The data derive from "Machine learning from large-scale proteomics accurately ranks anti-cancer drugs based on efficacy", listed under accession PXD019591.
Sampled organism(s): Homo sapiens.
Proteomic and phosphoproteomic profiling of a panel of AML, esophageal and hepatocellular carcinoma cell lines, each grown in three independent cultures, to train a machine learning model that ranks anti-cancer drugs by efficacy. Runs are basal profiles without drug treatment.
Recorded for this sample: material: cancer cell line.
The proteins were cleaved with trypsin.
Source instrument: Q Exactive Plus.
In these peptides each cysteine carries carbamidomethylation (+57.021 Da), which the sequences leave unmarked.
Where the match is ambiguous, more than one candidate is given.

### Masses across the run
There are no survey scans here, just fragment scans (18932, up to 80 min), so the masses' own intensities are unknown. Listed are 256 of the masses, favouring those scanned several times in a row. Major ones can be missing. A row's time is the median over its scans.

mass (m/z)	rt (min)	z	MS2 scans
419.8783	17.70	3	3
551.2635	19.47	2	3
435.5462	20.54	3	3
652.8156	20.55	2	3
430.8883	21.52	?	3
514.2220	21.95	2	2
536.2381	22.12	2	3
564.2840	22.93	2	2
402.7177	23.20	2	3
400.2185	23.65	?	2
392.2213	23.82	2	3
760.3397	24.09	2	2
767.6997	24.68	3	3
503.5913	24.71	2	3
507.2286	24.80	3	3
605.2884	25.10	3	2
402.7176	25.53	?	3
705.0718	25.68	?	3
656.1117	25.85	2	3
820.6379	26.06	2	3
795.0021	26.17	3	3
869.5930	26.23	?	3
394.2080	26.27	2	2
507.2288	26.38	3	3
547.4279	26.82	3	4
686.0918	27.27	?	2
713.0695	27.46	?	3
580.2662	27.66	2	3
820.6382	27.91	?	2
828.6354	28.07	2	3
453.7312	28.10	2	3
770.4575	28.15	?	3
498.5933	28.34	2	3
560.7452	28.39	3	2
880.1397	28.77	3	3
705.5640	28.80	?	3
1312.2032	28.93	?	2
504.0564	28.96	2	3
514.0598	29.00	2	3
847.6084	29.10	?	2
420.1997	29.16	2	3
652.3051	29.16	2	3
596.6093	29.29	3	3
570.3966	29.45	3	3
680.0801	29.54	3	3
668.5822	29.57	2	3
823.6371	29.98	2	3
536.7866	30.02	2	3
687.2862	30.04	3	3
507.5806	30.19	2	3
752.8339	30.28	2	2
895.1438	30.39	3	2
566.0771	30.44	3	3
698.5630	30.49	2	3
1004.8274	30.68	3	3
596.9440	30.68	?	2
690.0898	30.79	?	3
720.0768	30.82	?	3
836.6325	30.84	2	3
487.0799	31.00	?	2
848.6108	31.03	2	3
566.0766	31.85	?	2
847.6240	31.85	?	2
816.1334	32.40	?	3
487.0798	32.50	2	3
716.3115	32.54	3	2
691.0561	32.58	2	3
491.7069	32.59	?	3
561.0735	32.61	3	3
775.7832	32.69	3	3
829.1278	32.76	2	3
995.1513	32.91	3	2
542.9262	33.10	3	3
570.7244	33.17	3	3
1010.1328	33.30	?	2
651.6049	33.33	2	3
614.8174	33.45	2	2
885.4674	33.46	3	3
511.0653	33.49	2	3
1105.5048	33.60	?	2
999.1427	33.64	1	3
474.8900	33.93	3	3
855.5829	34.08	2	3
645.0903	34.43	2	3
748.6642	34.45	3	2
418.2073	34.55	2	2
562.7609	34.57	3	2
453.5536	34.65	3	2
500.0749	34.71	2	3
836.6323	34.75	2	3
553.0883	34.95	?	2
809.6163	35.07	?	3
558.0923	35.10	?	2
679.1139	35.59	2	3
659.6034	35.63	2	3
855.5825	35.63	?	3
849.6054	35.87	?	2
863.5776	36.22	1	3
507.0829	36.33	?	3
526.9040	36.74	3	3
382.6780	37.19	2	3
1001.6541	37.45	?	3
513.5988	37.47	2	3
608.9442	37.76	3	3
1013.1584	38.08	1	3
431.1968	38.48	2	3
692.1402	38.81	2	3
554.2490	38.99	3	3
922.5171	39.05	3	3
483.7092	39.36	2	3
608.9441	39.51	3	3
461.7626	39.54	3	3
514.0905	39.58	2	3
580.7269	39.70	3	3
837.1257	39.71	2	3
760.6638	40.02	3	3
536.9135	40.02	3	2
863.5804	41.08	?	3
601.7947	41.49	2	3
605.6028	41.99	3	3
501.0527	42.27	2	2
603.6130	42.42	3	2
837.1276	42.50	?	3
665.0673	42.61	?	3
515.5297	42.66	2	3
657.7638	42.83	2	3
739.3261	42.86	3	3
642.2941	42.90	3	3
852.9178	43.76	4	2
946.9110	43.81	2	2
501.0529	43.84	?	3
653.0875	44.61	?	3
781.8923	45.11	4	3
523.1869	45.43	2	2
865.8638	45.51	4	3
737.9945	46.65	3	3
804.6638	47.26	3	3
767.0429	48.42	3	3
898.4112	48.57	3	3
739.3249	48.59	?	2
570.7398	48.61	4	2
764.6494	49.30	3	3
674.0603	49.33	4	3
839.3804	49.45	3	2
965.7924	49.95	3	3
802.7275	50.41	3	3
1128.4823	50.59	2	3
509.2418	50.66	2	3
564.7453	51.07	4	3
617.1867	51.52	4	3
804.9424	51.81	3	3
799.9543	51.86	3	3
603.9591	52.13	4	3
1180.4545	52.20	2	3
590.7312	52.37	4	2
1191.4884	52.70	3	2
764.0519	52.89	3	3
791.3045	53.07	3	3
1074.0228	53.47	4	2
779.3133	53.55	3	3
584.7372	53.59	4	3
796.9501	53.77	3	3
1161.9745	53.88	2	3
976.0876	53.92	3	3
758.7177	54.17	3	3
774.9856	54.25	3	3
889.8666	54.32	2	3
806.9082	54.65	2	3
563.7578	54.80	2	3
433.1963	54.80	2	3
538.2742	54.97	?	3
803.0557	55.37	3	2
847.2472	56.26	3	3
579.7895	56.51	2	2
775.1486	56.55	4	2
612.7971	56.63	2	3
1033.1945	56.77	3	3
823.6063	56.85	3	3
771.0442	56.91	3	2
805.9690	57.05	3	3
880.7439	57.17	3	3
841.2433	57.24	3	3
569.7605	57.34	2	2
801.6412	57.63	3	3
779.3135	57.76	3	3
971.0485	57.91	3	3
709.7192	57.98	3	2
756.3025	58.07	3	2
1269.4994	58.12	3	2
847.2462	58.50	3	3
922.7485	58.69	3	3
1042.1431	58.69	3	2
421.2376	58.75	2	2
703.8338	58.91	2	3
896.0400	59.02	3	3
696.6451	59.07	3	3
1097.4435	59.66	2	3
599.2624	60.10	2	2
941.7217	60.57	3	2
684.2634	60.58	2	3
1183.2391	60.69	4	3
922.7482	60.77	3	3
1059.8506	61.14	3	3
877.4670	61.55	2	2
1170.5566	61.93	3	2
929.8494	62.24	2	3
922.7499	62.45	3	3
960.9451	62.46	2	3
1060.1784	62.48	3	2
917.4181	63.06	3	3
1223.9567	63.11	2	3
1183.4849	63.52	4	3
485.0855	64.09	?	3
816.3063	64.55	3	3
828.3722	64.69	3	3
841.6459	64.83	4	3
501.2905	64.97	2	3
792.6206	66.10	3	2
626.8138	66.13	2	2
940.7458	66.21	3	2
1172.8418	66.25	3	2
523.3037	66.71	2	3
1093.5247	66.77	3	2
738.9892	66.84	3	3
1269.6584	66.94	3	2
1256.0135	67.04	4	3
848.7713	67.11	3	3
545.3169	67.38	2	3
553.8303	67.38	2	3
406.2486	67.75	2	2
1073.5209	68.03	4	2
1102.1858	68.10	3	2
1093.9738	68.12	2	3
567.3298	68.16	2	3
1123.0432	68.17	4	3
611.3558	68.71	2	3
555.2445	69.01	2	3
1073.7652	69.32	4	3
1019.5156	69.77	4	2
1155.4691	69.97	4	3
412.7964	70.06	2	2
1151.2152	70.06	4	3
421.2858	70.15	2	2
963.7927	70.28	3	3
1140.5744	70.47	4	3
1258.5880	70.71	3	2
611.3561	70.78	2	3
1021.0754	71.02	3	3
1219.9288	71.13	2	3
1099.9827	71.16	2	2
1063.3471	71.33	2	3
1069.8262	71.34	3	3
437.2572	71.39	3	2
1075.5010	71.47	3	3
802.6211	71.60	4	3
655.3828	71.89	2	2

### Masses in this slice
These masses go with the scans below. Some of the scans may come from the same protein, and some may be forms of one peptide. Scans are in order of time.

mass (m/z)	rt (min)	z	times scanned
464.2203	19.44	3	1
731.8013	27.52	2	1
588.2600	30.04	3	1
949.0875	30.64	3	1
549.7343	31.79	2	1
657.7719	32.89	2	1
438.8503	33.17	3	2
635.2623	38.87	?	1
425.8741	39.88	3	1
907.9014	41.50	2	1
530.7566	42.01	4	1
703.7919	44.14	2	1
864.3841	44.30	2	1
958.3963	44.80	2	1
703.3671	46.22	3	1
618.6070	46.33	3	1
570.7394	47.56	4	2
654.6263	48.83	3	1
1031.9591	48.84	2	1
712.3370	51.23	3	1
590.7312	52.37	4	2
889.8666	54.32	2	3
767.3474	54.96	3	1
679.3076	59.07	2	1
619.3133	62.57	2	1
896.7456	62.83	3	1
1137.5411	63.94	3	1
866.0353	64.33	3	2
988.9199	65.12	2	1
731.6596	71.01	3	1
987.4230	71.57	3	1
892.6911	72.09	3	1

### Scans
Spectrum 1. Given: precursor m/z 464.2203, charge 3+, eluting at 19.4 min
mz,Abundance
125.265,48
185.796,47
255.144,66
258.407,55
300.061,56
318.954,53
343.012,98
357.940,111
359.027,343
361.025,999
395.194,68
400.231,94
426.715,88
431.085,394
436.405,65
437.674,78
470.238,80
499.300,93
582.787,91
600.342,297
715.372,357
Peak annotations:
y3 +QPR	400.23
y4 +V	499.30
y5 +T	600.34
y6 +D	715.37
y7(2+) +H	426.72
y8(2+) +S	470.24
y11-H3PO4(2+)	582.79
b3-H3PO4	255.14
b8-H2O(2+)	437.67
Suggested sequence: KGS(ph)VSHDTVQPR 80%; or KGSVS(ph)HDTVQPR 15%
The doubt is over which residue is modified.

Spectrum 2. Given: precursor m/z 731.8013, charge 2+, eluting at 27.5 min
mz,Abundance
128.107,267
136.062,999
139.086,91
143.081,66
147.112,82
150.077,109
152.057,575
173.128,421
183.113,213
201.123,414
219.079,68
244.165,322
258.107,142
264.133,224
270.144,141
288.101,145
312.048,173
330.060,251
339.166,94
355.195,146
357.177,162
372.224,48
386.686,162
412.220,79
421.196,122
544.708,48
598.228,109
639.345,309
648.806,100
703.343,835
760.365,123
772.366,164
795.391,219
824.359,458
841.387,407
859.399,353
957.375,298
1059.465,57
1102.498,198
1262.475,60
Peak annotations:
y1 +K	147.11
y2 +P	244.17
y3 +Q	372.22
y6 +PSM(ox)	703.34
y8 +SS(ph)	957.38
y9(2+) +M	544.71
y11 +SS	1262.48
b2 +VT	201.12
y3-NH3	355.20
y6-CH4SO	639.35
y7-H3PO4	772.37
y7-H3PO4(2+)	386.69
y8-H3PO4	859.40
b2-H2O	183.11
b3-H2O	270.14
b4-H2O	357.18
a2	173.13
internal-SM	219.08
Suggested sequence: VTSSMSS(ph)PSM(ox)QPK 98%

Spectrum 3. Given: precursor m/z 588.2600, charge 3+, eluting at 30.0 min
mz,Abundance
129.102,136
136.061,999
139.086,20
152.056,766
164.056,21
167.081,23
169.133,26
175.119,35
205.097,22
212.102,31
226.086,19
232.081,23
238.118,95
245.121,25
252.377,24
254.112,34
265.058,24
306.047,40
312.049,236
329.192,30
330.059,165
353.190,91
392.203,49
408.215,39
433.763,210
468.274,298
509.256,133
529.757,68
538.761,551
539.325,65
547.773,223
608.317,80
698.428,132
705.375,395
Peak annotations:
y5	509.26
y6 +V	608.32
y7 +P	705.38
y7(2+)	353.19
b2 +S(ph)P	265.06
y1-H2O	129.10
y8-H2O(2+)	408.22
b2-H3PO4	167.08
b3-H3PO4	254.11
Suggested sequence: S(ph)PSVS(ph)PSKQPVSTSSK 70%; or S(ph)PSVSPS(ph)KQPVSTSSK 15%
The doubt is over which residue is modified.

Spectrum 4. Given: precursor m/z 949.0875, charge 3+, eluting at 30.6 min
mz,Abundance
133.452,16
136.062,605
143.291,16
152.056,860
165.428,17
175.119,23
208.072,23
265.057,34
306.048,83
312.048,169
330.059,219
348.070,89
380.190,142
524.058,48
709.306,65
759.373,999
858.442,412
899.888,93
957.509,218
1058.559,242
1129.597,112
Peak annotations:
y1 +R	175.12
y7	759.37
y7(2+)	380.19
y8 +V	858.44
y9 +V	957.51
y10 +T	1058.56
y11 +A	1129.60
b2 +S(ph)P	265.06
b15-H3PO4(2+)	709.31
Suggested sequence: S(ph)PSPGPNHTSNSSNASNATVVPQNSSAR 65%; or SPS(ph)PGPNHTSNSSNASNATVVPQNSSAR 15%
The doubt is over which residue is modified.

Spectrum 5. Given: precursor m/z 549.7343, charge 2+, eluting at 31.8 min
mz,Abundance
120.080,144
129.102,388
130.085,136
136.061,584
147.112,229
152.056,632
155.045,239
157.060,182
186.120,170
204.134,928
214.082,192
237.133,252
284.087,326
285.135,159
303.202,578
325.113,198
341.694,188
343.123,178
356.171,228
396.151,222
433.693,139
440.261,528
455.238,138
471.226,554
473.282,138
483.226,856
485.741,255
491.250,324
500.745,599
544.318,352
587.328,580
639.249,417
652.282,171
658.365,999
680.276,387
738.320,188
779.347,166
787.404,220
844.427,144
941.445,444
Peak annotations:
y1 +K	147.11
y2 +G	204.13
y3 +V	303.20
y4 +H	440.26
y5 +F	587.33
y6 +A	658.37
y7 +E	787.40
y8 +G	844.43
y1-H2O	129.10
y1-NH3	130.09
b2-H3PO4	157.06
b3-H3PO4	214.08
b4-H3PO4	343.12
p-H3PO4(2+)	500.75
internal-HV	237.13
internal-FH	285.14
internal-AFH	356.17
internal-AFHV	455.24
immonium F	120.08
Suggested sequence: SS(ph)GEAFHVGK 60%; or S(ph)SGEAFHVGK 35%
The doubt is over which residue is modified.

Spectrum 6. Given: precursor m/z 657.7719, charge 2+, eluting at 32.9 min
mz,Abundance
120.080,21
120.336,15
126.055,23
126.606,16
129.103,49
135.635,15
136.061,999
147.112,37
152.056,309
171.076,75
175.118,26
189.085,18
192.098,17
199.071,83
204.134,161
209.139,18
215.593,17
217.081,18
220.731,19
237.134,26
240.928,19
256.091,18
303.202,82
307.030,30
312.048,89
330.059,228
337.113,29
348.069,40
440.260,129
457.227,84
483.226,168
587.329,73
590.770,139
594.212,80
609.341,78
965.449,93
Peak annotations:
y1 +K	147.11
y2 +G	204.13
y3 +V	303.20
y4 +H	440.26
y5 +F	587.33
b2 +ES	217.08
y1-H2O	129.10
y9-H3PO4(2+)	457.23
b2-H2O	199.07
a2	189.09
immonium F	120.08
Suggested sequence: ESSS(ph)GEAFHVGK 90%; or ESS(ph)SGEAFHVGK 5%
The doubt is over which residue is modified.

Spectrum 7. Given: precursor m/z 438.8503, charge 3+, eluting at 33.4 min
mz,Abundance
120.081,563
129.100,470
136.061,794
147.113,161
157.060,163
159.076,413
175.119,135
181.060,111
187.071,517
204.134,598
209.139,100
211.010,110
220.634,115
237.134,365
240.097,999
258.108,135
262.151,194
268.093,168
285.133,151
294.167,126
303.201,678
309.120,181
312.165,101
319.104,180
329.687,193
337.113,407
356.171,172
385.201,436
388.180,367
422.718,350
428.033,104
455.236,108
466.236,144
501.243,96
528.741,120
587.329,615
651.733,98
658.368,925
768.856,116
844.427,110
Same neutral mass as scan 6, in a different charge state. A modification may sit on another residue here, which would move the fragments between the two sites. Shared peaks include scan 6's y1, y2, y3 and y5.
Peak annotations:
y1 +K	147.11
y2 +G	204.13
y3 +V	303.20
y4(2+) +H	220.63
y5 +F	587.33
y5(2+)	294.17
y6 +A	658.37
y6(2+)	329.69
y8 +GE	844.43
y8(2+)	422.72
y9(2+) +S	466.24
y1-H2O	129.10
y7-H2O(2+)	385.20
y10-NH3(2+)	501.24
internal-GE-CO	159.08
internal-GE	187.07
internal-HV-CO	209.14
internal-HV	237.13
internal-GEA-H2O	240.10
internal-GEA	258.11
internal-FH	285.13
internal-AFH	356.17
internal-AFHV	455.24
immonium F	120.08
Suggested sequence: ES(ph)SSGEAFHVGK 60%; or ESS(ph)SGEAFHVGK 35%
The doubt is over which residue is modified.

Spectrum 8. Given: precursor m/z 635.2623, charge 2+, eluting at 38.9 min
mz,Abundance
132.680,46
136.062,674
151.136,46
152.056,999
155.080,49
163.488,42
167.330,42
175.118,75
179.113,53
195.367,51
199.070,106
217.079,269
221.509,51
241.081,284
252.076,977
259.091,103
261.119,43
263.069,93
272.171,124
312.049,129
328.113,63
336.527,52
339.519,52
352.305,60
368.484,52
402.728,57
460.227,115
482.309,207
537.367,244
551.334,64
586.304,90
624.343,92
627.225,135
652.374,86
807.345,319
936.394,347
Peak annotations:
y1 +R	175.12
y2 +P	272.17
y4 +PL	482.31
b2 +M(ox)D	263.07
y5-H3PO4	551.33
y6-H3PO4	652.37
b2-CH4SO	199.07
Suggested sequence: M(ox)DGEATS(ph)PLPR 85%

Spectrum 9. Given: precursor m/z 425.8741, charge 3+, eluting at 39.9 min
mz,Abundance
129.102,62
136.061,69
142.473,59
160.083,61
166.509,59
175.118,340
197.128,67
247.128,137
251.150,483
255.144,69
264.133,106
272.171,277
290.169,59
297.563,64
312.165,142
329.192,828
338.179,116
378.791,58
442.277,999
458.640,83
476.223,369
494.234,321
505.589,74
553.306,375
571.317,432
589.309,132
Peak annotations:
y1 +R	175.12
y2 +P	272.17
y3 +G	329.19
y4 +L	442.28
y5 +E	571.32
b2 +LH	251.15
b3 +S	338.18
y2-NH3	255.14
y3-NH3	312.17
y5-H2O	553.31
b5-H3PO4	494.23
Suggested sequence: LHSS(ph)SLELGPR 55%; or LHSSS(ph)LELGPR 30%; or LHS(ph)SSLELGPR 10%
The doubt is over which residue is modified.

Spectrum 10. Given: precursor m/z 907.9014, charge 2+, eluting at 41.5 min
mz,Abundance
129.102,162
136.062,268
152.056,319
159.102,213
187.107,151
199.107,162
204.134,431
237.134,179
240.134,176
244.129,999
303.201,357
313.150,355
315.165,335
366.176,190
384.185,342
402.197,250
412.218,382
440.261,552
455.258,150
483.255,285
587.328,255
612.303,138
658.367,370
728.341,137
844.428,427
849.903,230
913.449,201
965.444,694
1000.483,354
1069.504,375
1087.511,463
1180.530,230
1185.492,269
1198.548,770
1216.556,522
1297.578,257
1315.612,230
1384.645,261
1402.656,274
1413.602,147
Relative to scan 6, this peptide measures about 500.26 Da heavier. The peaks in common include that scan's y2, y3, y4 and y5.
Peak annotations:
y2 +GK	204.13
y3 +V	303.20
y4 +H	440.26
y5 +F	587.33
y6 +A	658.37
y8 +GE	844.43
y11 +SSS(ph)	1185.49
y13 +VE	1413.60
b3 +SGV	244.13
b4 +A	315.17
b5 +S	402.20
y1-H2O	129.10
y2-NH3	187.11
y9-H3PO4	913.45
y10-H3PO4	1000.48
y11-H3PO4	1087.51
y12-H3PO4	1216.56
y14-H3PO4	1402.66
b5-H2O	384.19
b6-H2O	483.26
b7-H2O	612.30
internal-HV	237.13
Suggested sequence: SGVASVESSS(ph)GEAFHVGK 95%

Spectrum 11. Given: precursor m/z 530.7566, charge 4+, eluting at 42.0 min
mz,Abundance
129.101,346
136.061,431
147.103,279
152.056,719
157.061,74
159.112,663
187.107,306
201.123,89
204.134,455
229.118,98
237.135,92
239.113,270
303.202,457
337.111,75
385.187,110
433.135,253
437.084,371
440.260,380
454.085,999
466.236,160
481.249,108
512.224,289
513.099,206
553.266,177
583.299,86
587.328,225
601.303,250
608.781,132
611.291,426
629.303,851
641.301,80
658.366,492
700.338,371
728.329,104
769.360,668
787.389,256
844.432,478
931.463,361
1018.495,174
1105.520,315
Relative to scan 10, the neutral mass is about 305.21 Da heavier. Shared peaks include that scan's y2, y3, y4, y5, y6 and y8.
Peak annotations:
y2 +GK	204.13
y3 +V	303.20
y4 +H	440.26
y5 +F	587.33
y6 +A	658.37
y8 +GE	844.43
y9 +S	931.46
y9(2+)	466.24
y10 +S	1018.50
y11 +S	1105.52
y11(2+)	553.27
b2 +HT	239.11
b6	629.30
b7 +A	700.34
y1-H2O	129.10
y2-NH3	187.11
y12-H2O(2+)	608.78
b5-H2O	512.22
b6-H2O	611.29
b8-H2O	769.36
b8-H2O(2+)	385.19
internal-VE-CO	201.12
internal-VE	229.12
internal-HV	237.14
Suggested sequence: HTFSGVASVESSSGEAFHVGK 99%

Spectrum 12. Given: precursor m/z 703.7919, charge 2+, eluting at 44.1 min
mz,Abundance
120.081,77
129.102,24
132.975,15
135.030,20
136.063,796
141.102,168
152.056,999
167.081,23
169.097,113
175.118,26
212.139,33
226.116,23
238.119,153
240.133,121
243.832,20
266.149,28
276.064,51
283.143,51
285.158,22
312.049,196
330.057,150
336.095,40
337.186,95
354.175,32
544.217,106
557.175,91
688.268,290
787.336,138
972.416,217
Peak annotations:
y4	544.22
y6 +GS	688.27
y7 +V	787.34
y9 +AN	972.42
b2 +AP	169.10
b3 +S(ph)	336.10
b3-H3PO4	238.12
b4-H3PO4	337.19
a2	141.10
Suggested sequence: APS(ph)VANVGSHCDL 99%

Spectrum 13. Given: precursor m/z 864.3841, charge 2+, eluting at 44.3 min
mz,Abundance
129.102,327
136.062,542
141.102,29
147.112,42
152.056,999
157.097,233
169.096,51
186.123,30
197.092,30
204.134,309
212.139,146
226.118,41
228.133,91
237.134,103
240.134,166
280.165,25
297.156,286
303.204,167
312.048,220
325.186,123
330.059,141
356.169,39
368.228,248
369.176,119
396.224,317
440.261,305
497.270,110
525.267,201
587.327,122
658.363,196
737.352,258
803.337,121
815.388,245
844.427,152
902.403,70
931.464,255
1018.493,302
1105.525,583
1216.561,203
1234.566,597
Compared with scan 10, this peptide measures about 87.03 Da lighter. Shared peaks include that scan's y2, y3, y4, y5, y6 and y8. Moved by the same mass: that scan's b3 to 157.10 (b2 here), b4 to 228.13 (b3 here).
Peak annotations:
y1 +K	147.11
y2 +G	204.13
y3 +V	303.20
y4 +H	440.26
y5 +F	587.33
y6 +A	658.36
y8 +GE	844.43
y9 +S	931.46
y10 +S	1018.49
y11 +S	1105.53
y12 +E	1234.57
b2 +GV	157.10
b3 +A	228.13
y2-H2O	186.12
y12-H2O	1216.56
y15-H3PO4(2+)	737.35
b4-H3PO4	297.16
b5-H3PO4	396.22
b6-H3PO4	525.27
a2	129.10
p-H3PO4(2+)	815.39
internal-HV	237.13
internal-AFH	356.17
Suggested sequence: GVAS(ph)VESSSGEAFHVGK 99%

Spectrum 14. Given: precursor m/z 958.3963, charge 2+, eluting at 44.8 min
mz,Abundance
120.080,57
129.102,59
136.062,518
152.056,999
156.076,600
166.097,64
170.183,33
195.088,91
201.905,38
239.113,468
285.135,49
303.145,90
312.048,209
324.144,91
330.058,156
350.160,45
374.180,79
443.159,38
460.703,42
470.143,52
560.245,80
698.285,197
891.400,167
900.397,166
Peak annotations:
y1 +H	156.08
y2 +F	303.15
y3 +A	374.18
y5 +GE	560.25
b2 +HT	239.11
y2-H2O	285.14
b14-H2O(2+)	698.29
immonium F	120.08
Suggested sequence: HTFS(ph)GVASVESSSGEAFH 30%; or HTFSGVAS(ph)VESSSGEAFH 15%; or HTFSGVASVESSS(ph)GEAFH 15%; or HTFSGVASVES(ph)SSGEAFH 15%
The doubt is over which residue is modified.

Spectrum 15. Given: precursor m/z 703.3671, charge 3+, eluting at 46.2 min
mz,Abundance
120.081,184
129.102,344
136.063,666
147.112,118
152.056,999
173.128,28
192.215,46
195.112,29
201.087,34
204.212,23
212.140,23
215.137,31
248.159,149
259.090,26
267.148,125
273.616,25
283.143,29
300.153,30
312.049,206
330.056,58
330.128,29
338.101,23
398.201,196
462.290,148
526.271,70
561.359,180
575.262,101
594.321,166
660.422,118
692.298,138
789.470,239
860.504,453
Peak annotations:
y1 +K	147.11
y2 +T	248.16
y4 +TI	462.29
y5 +V	561.36
y6 +V	660.42
y7 +E	789.47
y8 +A	860.50
b6	692.30
b10(2+)	575.26
y1-H2O	129.10
b4-H3PO4	398.20
b6-H3PO4	594.32
b10-H3PO4(2+)	526.27
internal-AE	201.09
internal-TI	215.14
internal-EE	259.09
internal-EAV	300.15
internal-EEA	330.13
Suggested sequence: KAES(ph)PVKEEAVAEVVTITK 99%

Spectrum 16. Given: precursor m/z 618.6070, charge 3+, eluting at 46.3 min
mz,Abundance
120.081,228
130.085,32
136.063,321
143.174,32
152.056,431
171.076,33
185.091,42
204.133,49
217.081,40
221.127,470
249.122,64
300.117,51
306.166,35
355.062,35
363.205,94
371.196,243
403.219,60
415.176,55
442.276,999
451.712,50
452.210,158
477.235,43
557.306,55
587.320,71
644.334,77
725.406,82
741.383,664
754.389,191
Peak annotations:
y4	442.28
y5 +D	557.31
y6 +S	644.33
y7 +P	741.38
y7(2+)	371.20
b2 +TF	249.12
b8-H3PO4(2+)	415.18
a2	221.13
internal-PS	185.09
internal-DT	217.08
internal-PSD	300.12
immonium F	120.08
Suggested sequence: TFS(ph)DTTHGSVPSDPLGR 40%; or TFSDTT(ph)HGSVPSDPLGR 20%; or TFSDT(ph)THGSVPSDPLGR 15%; or TFSDTTHGS(ph)VPSDPLGR 15%
The doubt is over which residue is modified.

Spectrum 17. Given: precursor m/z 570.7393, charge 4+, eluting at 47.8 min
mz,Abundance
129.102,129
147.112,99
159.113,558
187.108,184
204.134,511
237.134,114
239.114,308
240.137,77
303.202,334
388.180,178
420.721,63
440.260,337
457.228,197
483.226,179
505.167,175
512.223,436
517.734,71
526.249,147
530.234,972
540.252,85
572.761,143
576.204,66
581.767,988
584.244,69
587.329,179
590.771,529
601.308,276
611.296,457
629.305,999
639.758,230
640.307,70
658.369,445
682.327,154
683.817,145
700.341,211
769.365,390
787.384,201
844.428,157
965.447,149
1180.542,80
Compared with scan 11, this peptide measures about 159.93 Da heavier. Recurring here: scan 11's b6, b7, y2, y3, y4, y5, y6 and y8.
Peak annotations:
y1 +K	147.11
y2 +G	204.13
y3 +V	303.20
y4 +H	440.26
y5 +F	587.33
y6 +A	658.37
y8 +GE	844.43
y16(3+)	584.24
b2 +HT	239.11
b5 +FSG	530.23
b6 +V	629.31
b7 +A	700.34
b8 +S	787.38
y1-H2O	129.10
y2-NH3	187.11
y9-H3PO4(2+)	457.23
b5-H2O	512.22
b6-H2O	611.30
b7-H2O	682.33
b8-H2O	769.37
a6	601.31
internal-HV	237.13
Suggested sequence: HTFSGVASVES(ph)SS(ph)GEAFHVGK 60%; or HTFSGVASVESS(ph)S(ph)GEAFHVGK 30%; or HTFSGVASVES(ph)S(ph)SGEAFHVGK 10%
The doubt is over which residue is modified.

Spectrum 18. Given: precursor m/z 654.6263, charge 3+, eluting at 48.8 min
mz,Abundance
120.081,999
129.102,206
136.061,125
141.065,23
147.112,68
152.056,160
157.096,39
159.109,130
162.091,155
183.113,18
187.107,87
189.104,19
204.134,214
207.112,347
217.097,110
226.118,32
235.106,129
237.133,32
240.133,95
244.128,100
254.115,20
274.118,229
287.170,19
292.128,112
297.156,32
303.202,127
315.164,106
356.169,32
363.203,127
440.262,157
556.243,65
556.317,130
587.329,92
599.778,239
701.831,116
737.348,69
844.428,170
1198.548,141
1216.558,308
Peak annotations:
y1 +K	147.11
y2 +G	204.13
y3 +V	303.20
y4 +H	440.26
y5 +F	587.33
y8 +GEA	844.43
b2 +FS	235.11
b3 +G	292.13
y1-H2O	129.10
y2-NH3	187.11
y12-H3PO4	1216.56
y14-H3PO4(2+)	701.83
y15-H3PO4(2+)	737.35
b2-H2O	217.10
b3-H2O	274.12
a2	207.11
internal-GV	157.10
internal-SGV-H2O	226.12
internal-HV	237.13
internal-SGV	244.13
internal-SGVA	315.16
internal-AFH	356.17
immonium F	120.08
Suggested sequence: FSGVASVES(ph)SSGEAFHVGK 35%; or FSGVAS(ph)VESSSGEAFHVGK 25%; or FSGVASVESSS(ph)GEAFHVGK 20%; or FSGVASVESS(ph)SGEAFHVGK 15%
The doubt is over which residue is modified.

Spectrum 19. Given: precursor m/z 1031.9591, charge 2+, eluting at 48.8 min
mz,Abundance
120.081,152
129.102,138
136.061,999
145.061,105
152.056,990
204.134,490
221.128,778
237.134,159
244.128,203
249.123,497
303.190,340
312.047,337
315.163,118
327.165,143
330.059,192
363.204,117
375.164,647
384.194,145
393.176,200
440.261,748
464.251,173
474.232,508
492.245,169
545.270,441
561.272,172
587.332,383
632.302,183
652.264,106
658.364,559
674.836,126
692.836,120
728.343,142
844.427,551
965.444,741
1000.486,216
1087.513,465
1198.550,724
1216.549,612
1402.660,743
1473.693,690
Relative to scan 10, the neutral mass is about 248.12 Da heavier. Shared peaks include scan 10's y2, y4, y5, y6 and y8. Shifted by that mass: scan 10's b3 to 492.25 (b5 here).
Peak annotations:
y2 +GK	204.13
y4 +HV	440.26
y5 +F	587.33
y6 +A	658.36
y8 +GE	844.43
b2 +TF	249.12
b4 +SG	393.18
b5 +V	492.25
b10	965.44
y1-H2O	129.10
y10-H3PO4	1000.49
y11-H3PO4	1087.51
y12-H3PO4	1216.55
y14-H3PO4	1402.66
y15-H3PO4	1473.69
b4-H2O	375.16
b5-H2O	474.23
b6-H2O	545.27
b7-H2O	632.30
a2	221.13
a5	464.25
internal-SG	145.06
internal-HV	237.13
internal-SGV	244.13
internal-SGVA	315.16
immonium F	120.08
Suggested sequence: TFSGVASVESSS(ph)GEAFHVGK 80%; or TFSGVASVESS(ph)SGEAFHVGK 15%
The doubt is over which residue is modified.

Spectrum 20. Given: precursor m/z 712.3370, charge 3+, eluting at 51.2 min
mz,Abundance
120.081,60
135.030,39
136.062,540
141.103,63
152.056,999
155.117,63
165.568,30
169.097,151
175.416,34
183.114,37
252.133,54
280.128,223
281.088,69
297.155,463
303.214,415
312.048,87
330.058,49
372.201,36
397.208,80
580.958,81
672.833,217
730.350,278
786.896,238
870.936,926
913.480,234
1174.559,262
Peak annotations:
y2 +KR	303.21
y8	913.48
y10 +TC	1174.56
y12(2+) +GL	672.83
y13(2+) +D	730.35
y14(2+) +L	786.90
y16(2+) +PA	870.94
y16(3+)	580.96
b2 +S(ph)L	281.09
b2-H3PO4	183.11
b3-H3PO4	297.16
internal-PA-CO	141.10
internal-PA	169.10
internal-PALD	397.21
Suggested sequence: S(ph)LNPALDGLTCGLTSHDKR 90%

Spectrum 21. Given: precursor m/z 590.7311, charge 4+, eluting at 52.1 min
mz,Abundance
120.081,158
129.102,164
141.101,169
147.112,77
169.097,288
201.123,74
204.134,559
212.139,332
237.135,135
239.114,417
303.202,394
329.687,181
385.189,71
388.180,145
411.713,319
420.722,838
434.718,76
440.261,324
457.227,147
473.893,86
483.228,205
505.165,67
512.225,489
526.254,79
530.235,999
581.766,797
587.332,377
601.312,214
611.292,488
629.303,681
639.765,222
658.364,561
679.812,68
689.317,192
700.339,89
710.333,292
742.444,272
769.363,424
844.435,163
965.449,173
Relative to scan 11, the neutral mass is about 239.90 Da heavier. The peaks in common include that scan's b6, b7, y2, y3, y4, y5, y6 and y8.
Peak annotations:
y1 +K	147.11
y2 +G	204.13
y3 +V	303.20
y4 +H	440.26
y5 +F	587.33
y6 +A	658.36
y6(2+)	329.69
y8 +GE	844.44
b2 +HT	239.11
b5 +FSG	530.24
b6 +V	629.30
b7 +A	700.34
y1-H2O	129.10
y9-H3PO4(2+)	457.23
b5-H2O	512.23
b6-H2O	611.29
b8-H3PO4	769.36
b8-H3PO4(2+)	385.19
b9-H3PO4(2+)	434.72
a6	601.31
internal-HV	237.14
immonium F	120.08
Suggested sequence: HTFSGVAS(ph)VES(ph)SS(ph)GEAFHVGK 55%; or HTFSGVAS(ph)VESS(ph)S(ph)GEAFHVGK 25%; or HTFSGVAS(ph)VES(ph)S(ph)SGEAFHVGK 10%; or HTFSGVASVES(ph)S(ph)S(ph)GEAFHVGK 5%
The doubt is over which residue is modified.

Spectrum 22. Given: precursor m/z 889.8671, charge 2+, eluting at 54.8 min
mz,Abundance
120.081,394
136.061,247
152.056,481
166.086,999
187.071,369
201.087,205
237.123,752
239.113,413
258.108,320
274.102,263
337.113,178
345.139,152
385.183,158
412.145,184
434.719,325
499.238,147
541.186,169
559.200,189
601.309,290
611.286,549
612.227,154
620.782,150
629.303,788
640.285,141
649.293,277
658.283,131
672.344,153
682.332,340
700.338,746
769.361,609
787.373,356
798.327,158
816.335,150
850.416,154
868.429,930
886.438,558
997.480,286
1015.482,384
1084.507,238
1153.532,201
Peak annotations:
y1 +F	166.09
y2 +A	237.12
b2 +HT	239.11
b6	629.30
b7 +A	700.34
b8 +S	787.37
b9 +V	886.44
b10 +E	1015.48
b6-H2O	611.29
b7-H2O	682.33
b8-H2O	769.36
b8-H2O(2+)	385.18
b9-H2O	868.43
b9-H2O(2+)	434.72
b10-H2O	997.48
b10-H2O(2+)	499.24
b11-H2O	1084.51
b16-H2O(2+)	798.33
a6	601.31
a7	672.34
internal-GE	187.07
internal-EA	201.09
internal-GEA	258.11
internal-SGE	274.10
internal-SGEA	345.14
immonium F	120.08
Suggested sequence: HTFSGVASVESS(ph)SGEAF 45%; or HTFSGVASVESSS(ph)GEAF 25%; or HTFSGVASVES(ph)SSGEAF 25%
The doubt is over which residue is modified.

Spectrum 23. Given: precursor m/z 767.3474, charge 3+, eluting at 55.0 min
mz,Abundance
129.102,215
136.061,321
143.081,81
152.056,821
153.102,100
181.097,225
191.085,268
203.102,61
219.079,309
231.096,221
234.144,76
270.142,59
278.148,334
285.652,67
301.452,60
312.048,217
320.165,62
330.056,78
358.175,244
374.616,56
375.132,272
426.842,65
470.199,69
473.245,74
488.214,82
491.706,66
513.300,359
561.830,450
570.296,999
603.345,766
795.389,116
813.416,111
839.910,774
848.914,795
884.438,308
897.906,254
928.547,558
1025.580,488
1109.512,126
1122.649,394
Peak annotations:
y5	473.25
y6 +P	570.30
y6(2+)	285.65
y10(2+)	491.71
y18(2+)	897.91
b2 +SM	219.08
y7-H2O(2+)	320.17
y18-H3PO4(2+)	848.91
b4-H2O	375.13
b5-H2O	488.21
a2	191.09
internal-PPY	358.18
Suggested sequence: SMSSIPPYPASSLAS(ph)SSPPGSGR 30%; or SMSSIPPYPASSLASSS(ph)PPGSGR 15%; or SMSSIPPYPASSLASS(ph)SPPGSGR 5%; or SMSSIPPYPASS(ph)LASSSPPGSGR 5%
The doubt is over which residue is modified.

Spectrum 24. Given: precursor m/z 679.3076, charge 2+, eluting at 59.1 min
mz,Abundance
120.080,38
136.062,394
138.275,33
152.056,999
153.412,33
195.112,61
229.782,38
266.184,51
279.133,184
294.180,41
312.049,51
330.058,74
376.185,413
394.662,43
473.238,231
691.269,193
Peak annotations:
y2 +PY	279.13
y3 +P	376.19
y4 +P	473.24
b6	691.27
internal-PPV	294.18
Suggested sequence: SET(ph)PPVPPPPPY 65%; or S(ph)ETPPVPPPPPY 15%
The doubt is over which residue is modified.

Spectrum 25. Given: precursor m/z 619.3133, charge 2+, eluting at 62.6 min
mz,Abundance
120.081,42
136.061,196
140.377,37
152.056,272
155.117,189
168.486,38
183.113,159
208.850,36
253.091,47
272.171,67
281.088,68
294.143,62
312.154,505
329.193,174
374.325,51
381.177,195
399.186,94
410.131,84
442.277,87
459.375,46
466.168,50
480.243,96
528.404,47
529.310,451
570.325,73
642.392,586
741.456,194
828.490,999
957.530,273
Peak annotations:
y2 +PR	272.17
y3 +G	329.19
y4 +L	442.28
y5 +S	529.31
y6 +L	642.39
y7 +V	741.46
y8 +S	828.49
y9 +E	957.53
b2 +S(ph)L	281.09
b3 +E	410.13
b2-H3PO4	183.11
b3-H3PO4	312.15
b4-H3PO4	399.19
a2	253.09
p-H3PO4(2+)	570.33
Suggested sequence: S(ph)LESVLSLGPR 90%

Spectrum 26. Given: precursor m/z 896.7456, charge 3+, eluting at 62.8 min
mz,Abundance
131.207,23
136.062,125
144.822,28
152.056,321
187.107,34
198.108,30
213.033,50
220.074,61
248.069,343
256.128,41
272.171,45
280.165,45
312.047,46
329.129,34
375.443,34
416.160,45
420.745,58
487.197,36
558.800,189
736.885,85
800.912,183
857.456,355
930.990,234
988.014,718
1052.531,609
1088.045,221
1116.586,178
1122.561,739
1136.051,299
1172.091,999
Peak annotations:
y2 +PR	272.17
y7(2+)	420.75
y9 +FE	1116.59
y9(2+)	558.80
y12(2+) +IQD	736.89
y13(2+) +Q	800.91
y14(2+) +L	857.46
y15(2+) +F	930.99
y16(2+) +N	988.01
y17(2+) +E	1052.53
y18(2+) +A	1088.05
b2 +SC	248.07
y19-H3PO4(2+)	1122.56
y20-H3PO4(2+)	1172.09
b3-H2O	329.13
b4-H3PO4	416.16
b5-H3PO4	487.20
a2	220.07
Suggested sequence: SCVS(ph)AENFLQIQDFEGLQNRPR 99%

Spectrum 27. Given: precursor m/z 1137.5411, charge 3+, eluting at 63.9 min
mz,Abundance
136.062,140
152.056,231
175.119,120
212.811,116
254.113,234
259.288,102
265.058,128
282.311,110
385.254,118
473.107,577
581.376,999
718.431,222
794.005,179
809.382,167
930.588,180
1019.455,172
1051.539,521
Peak annotations:
y1 +R	175.12
y3 +PI	385.25
y5 +PV	581.38
y6 +H	718.43
y8 +IV	930.59
y19(2+)	1051.54
b2 +S(ph)P	265.06
b3-H3PO4	254.11
Suggested sequence: S(ph)PSMPSLNQTWPELNQSSEDTAIVHPVPIR 60%; or SPSMPS(ph)LNQTWPELNQSSEDTAIVHPVPIR 15%; or SPS(ph)MPSLNQTWPELNQSSEDTAIVHPVPIR 10%; or SPSMPSLNQT(ph)WPELNQSSEDTAIVHPVPIR 5%
The doubt is over which residue is modified.

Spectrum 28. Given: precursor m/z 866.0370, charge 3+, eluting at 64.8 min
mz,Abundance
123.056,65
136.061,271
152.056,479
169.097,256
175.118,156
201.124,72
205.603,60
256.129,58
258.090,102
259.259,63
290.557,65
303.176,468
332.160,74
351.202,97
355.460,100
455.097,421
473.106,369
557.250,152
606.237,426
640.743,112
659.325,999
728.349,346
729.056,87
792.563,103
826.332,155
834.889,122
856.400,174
Peak annotations:
y1 +R	175.12
y2 +Q	303.18
y5 +PCV	659.33
y6 +S(ph)	826.33
y9(2+) +PCQ	606.24
b2 +LS	201.12
y6-H3PO4	728.35
y7-H3PO4	856.40
y9-H3PO4(2+)	557.25
y10-H3PO4(2+)	640.74
b4-H2O	351.20
internal-PA	169.10
internal-SPA	256.13
internal-PC	258.09
internal-PAY	332.16
Suggested sequence: LSPAYSLGSLTGAS(ph)PCQS(ph)PCVQR 50%; or LS(ph)PAYSLGSLTGASPCQS(ph)PCVQR 15%; or LSPAYSLGS(ph)LTGASPCQS(ph)PCVQR 10%; or LSPAYS(ph)LGSLTGASPCQS(ph)PCVQR 10%
The doubt is over which residue is modified.

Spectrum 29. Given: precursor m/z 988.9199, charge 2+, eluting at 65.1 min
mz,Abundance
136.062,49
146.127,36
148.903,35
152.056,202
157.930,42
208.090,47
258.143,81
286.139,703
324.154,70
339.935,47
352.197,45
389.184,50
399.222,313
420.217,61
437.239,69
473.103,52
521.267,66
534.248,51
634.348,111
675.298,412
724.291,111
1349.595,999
Peak annotations:
y4	420.22
y5 +T	521.27
y6 +L	634.35
y13(2+)	724.29
b3 +DGL	286.14
b4 +L	399.22
y13-H3PO4	1349.60
y13-H3PO4(2+)	675.30
a3	258.14
Suggested sequence: DGLLMPSMS(ph)ESDLTTSGR 30%; or DGLLMPSMSES(ph)DLTTSGR 30%; or DGLLMPS(ph)MSESDLTTSGR 25%
The doubt is over which residue is modified.

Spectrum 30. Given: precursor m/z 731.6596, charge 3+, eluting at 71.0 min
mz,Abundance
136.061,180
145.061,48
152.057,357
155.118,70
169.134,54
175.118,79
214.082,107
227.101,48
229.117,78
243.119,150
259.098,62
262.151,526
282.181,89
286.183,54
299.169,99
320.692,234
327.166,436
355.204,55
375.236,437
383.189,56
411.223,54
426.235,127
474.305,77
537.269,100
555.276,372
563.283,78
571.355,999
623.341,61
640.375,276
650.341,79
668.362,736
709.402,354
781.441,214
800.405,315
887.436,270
Peak annotations:
y1 +R	175.12
y2 +S	262.15
y3 +L	375.24
y4 +V	474.31
y5 +P	571.36
y5(2+)	286.18
b2 +SG	145.06
y6-H3PO4	640.38
y6-H3PO4(2+)	320.69
y7-H3PO4	800.41
y8-H3PO4	887.44
b3-H3PO4	214.08
b4-H3PO4	327.17
b5-H3PO4	426.24
b6-H3PO4	555.28
b7-H3PO4	668.36
b8-H3PO4	781.44
internal-VE	229.12
Suggested sequence: SGS(ph)IVELIAGGGSSCS(ph)PVLSR 60%; or S(ph)GSIVELIAGGGSSCS(ph)PVLSR 40%
The doubt is over which residue is modified.

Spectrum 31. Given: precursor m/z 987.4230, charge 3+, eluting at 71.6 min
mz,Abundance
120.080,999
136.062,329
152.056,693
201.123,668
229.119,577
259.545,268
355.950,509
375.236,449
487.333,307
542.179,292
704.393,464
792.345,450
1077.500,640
Peak annotations:
y3 +SIR	375.24
y6 +SLE	704.39
y9 +DEE	1077.50
y13(2+)	792.35
b2 +DL	229.12
a2	201.12
immonium F	120.08
Suggested sequence: DLFETGLEDENNS(ph)PLEDEESLESIR 50%; or DLFET(ph)GLEDENNSPLEDEESLESIR 10%
The doubt is over which residue is modified.

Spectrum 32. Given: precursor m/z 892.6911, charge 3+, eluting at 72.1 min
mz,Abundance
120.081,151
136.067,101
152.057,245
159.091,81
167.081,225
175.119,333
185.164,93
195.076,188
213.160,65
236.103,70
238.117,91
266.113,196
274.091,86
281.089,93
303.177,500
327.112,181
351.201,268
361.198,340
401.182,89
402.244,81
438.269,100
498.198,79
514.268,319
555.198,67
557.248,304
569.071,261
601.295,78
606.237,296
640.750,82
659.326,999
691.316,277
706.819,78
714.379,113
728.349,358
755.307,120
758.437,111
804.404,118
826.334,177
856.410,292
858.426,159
Peak annotations:
y1 +R	175.12
y2 +Q	303.18
y3 +V	402.24
y5 +PC	659.33
y9(2+)	606.24
b2 +LS(ph)	281.09
y6-H3PO4	728.35
y7-H3PO4	856.41
y9-H3PO4(2+)	557.25
y10-H3PO4(2+)	640.75
y13-H3PO4(2+)	755.31
b4-H3PO4	351.20
b5-H3PO4	514.27
b6-H3PO4	601.30
b7-H3PO4	714.38
b9-H3PO4	858.43
Suggested sequence: LS(ph)PAYSLGSLTGAS(ph)PCQS(ph)PCVQR 95%

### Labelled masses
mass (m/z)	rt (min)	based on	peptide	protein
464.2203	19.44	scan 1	KGS(ph)VSHDTVQPR (site uncertain)	REPS1
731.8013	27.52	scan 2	VTSSMSS(ph)PSM(ox)QPK	PPFIA1
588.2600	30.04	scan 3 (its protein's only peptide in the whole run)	S(ph)PSVS(ph)PSKQPVSTSSK (uncertain)	VPS50, if the peptide is right (rests on one peptide)
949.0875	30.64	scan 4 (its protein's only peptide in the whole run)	S(ph)PSPGPNHTSNSSNASNATVVPQNSSAR (uncertain)	WAC, if the peptide is right (rests on one peptide)
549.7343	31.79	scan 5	SS(ph)GEAFHVGK (site uncertain)	AHSG of Bos taurus, a contaminant
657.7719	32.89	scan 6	ESSS(ph)GEAFHVGK (site uncertain)	AHSG of Bos taurus, a contaminant
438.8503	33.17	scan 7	ES(ph)SSGEAFHVGK (site uncertain)	AHSG of Bos taurus, a contaminant
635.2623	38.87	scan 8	M(ox)DGEATS(ph)PLPR	PHLDB1
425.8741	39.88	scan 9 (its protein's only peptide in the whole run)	LHSS(ph)SLELGPR (site uncertain)	CDR2L (rests on one peptide)
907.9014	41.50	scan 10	SGVASVESSS(ph)GEAFHVGK	AHSG of Bos taurus, a contaminant
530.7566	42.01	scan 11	HTFSGVASVESSSGEAFHVGK	AHSG of Bos taurus, a contaminant
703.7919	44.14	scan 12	APS(ph)VANVGSHCDL	FLNA
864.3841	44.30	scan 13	GVAS(ph)VESSSGEAFHVGK	AHSG of Bos taurus, a contaminant
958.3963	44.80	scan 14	HTFS(ph)GVASVESSSGEAFH (only a guess)	AHSG of Bos taurus, a contaminant, if the peptide is right
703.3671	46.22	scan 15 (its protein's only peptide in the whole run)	KAES(ph)PVKEEAVAEVVTITK	NEFM (rests on one peptide)
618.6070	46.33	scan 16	TFS(ph)DTTHGSVPSDPLGR (site uncertain)	LUZP1
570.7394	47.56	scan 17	HTFSGVASVES(ph)SS(ph)GEAFHVGK (site uncertain)	AHSG of Bos taurus, a contaminant
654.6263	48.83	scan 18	FSGVASVES(ph)SSGEAFHVGK (site uncertain)	AHSG of Bos taurus, a contaminant
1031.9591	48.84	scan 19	TFSGVASVESSS(ph)GEAFHVGK (site uncertain)	AHSG of Bos taurus, a contaminant
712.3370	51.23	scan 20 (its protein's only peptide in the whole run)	S(ph)LNPALDGLTCGLTSHDKR	WDR47 (rests on one peptide)
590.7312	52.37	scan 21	HTFSGVAS(ph)VES(ph)SS(ph)GEAFHVGK (site uncertain)	AHSG of Bos taurus, a contaminant
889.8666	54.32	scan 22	HTFSGVASVESS(ph)SGEAF (site uncertain)	AHSG of Bos taurus, a contaminant
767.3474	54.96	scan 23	SMSSIPPYPASSLAS(ph)SSPPGSGR (only a guess)	PPFIA1, if the peptide is right
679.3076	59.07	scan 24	SET(ph)PPVPPPPPY (site uncertain)	PRRC2A
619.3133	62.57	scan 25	S(ph)LESVLSLGPR	-
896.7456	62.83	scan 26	SCVS(ph)AENFLQIQDFEGLQNRPR	NUAK1
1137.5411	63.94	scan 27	S(ph)PSMPSLNQTWPELNQSSEDTAIVHPVPIR (site uncertain)	a variant or close relative of REPS1
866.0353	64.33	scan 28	LSPAYSLGSLTGAS(ph)PCQS(ph)PCVQR (only a guess)	PHLDB1, if the peptide is right
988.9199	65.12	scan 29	DGLLMPSMS(ph)ESDLTTSGR (site uncertain)	PTPN21
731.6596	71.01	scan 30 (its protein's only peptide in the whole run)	SGS(ph)IVELIAGGGSSCS(ph)PVLSR (site uncertain)	HTT (rests on one peptide)
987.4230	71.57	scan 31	DLFETGLEDENNS(ph)PLEDEESLESIR (uncertain)	CLSPN, if the peptide is right
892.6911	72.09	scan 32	LS(ph)PAYSLGSLTGAS(ph)PCQS(ph)PCVQR	PHLDB1

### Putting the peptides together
- Scans 1 and 27: 2 peptides of RalBP1-associated Eps domain-containing protein 1 (REPS1, Q96D71) or of its close relatives.
- Scans 5, 6, 7, 10, 11, 13, 17, 18, 19, 21 and 22: 8 peptides of Alpha-2-HS-glycoprotein (AHSG, P12763, Bos taurus), a common contaminant. These scans cover residues 313-333 of its 359 residues. Scan 14 may belong here too.
- Scans 8 and 32: 2 peptides of Pleckstrin homology-like domain family B member 1 (PHLDB1, Q86UU1). These scans cover residues 538-560 and 965-975 of its 1377 residues. Scan 28 may belong here too.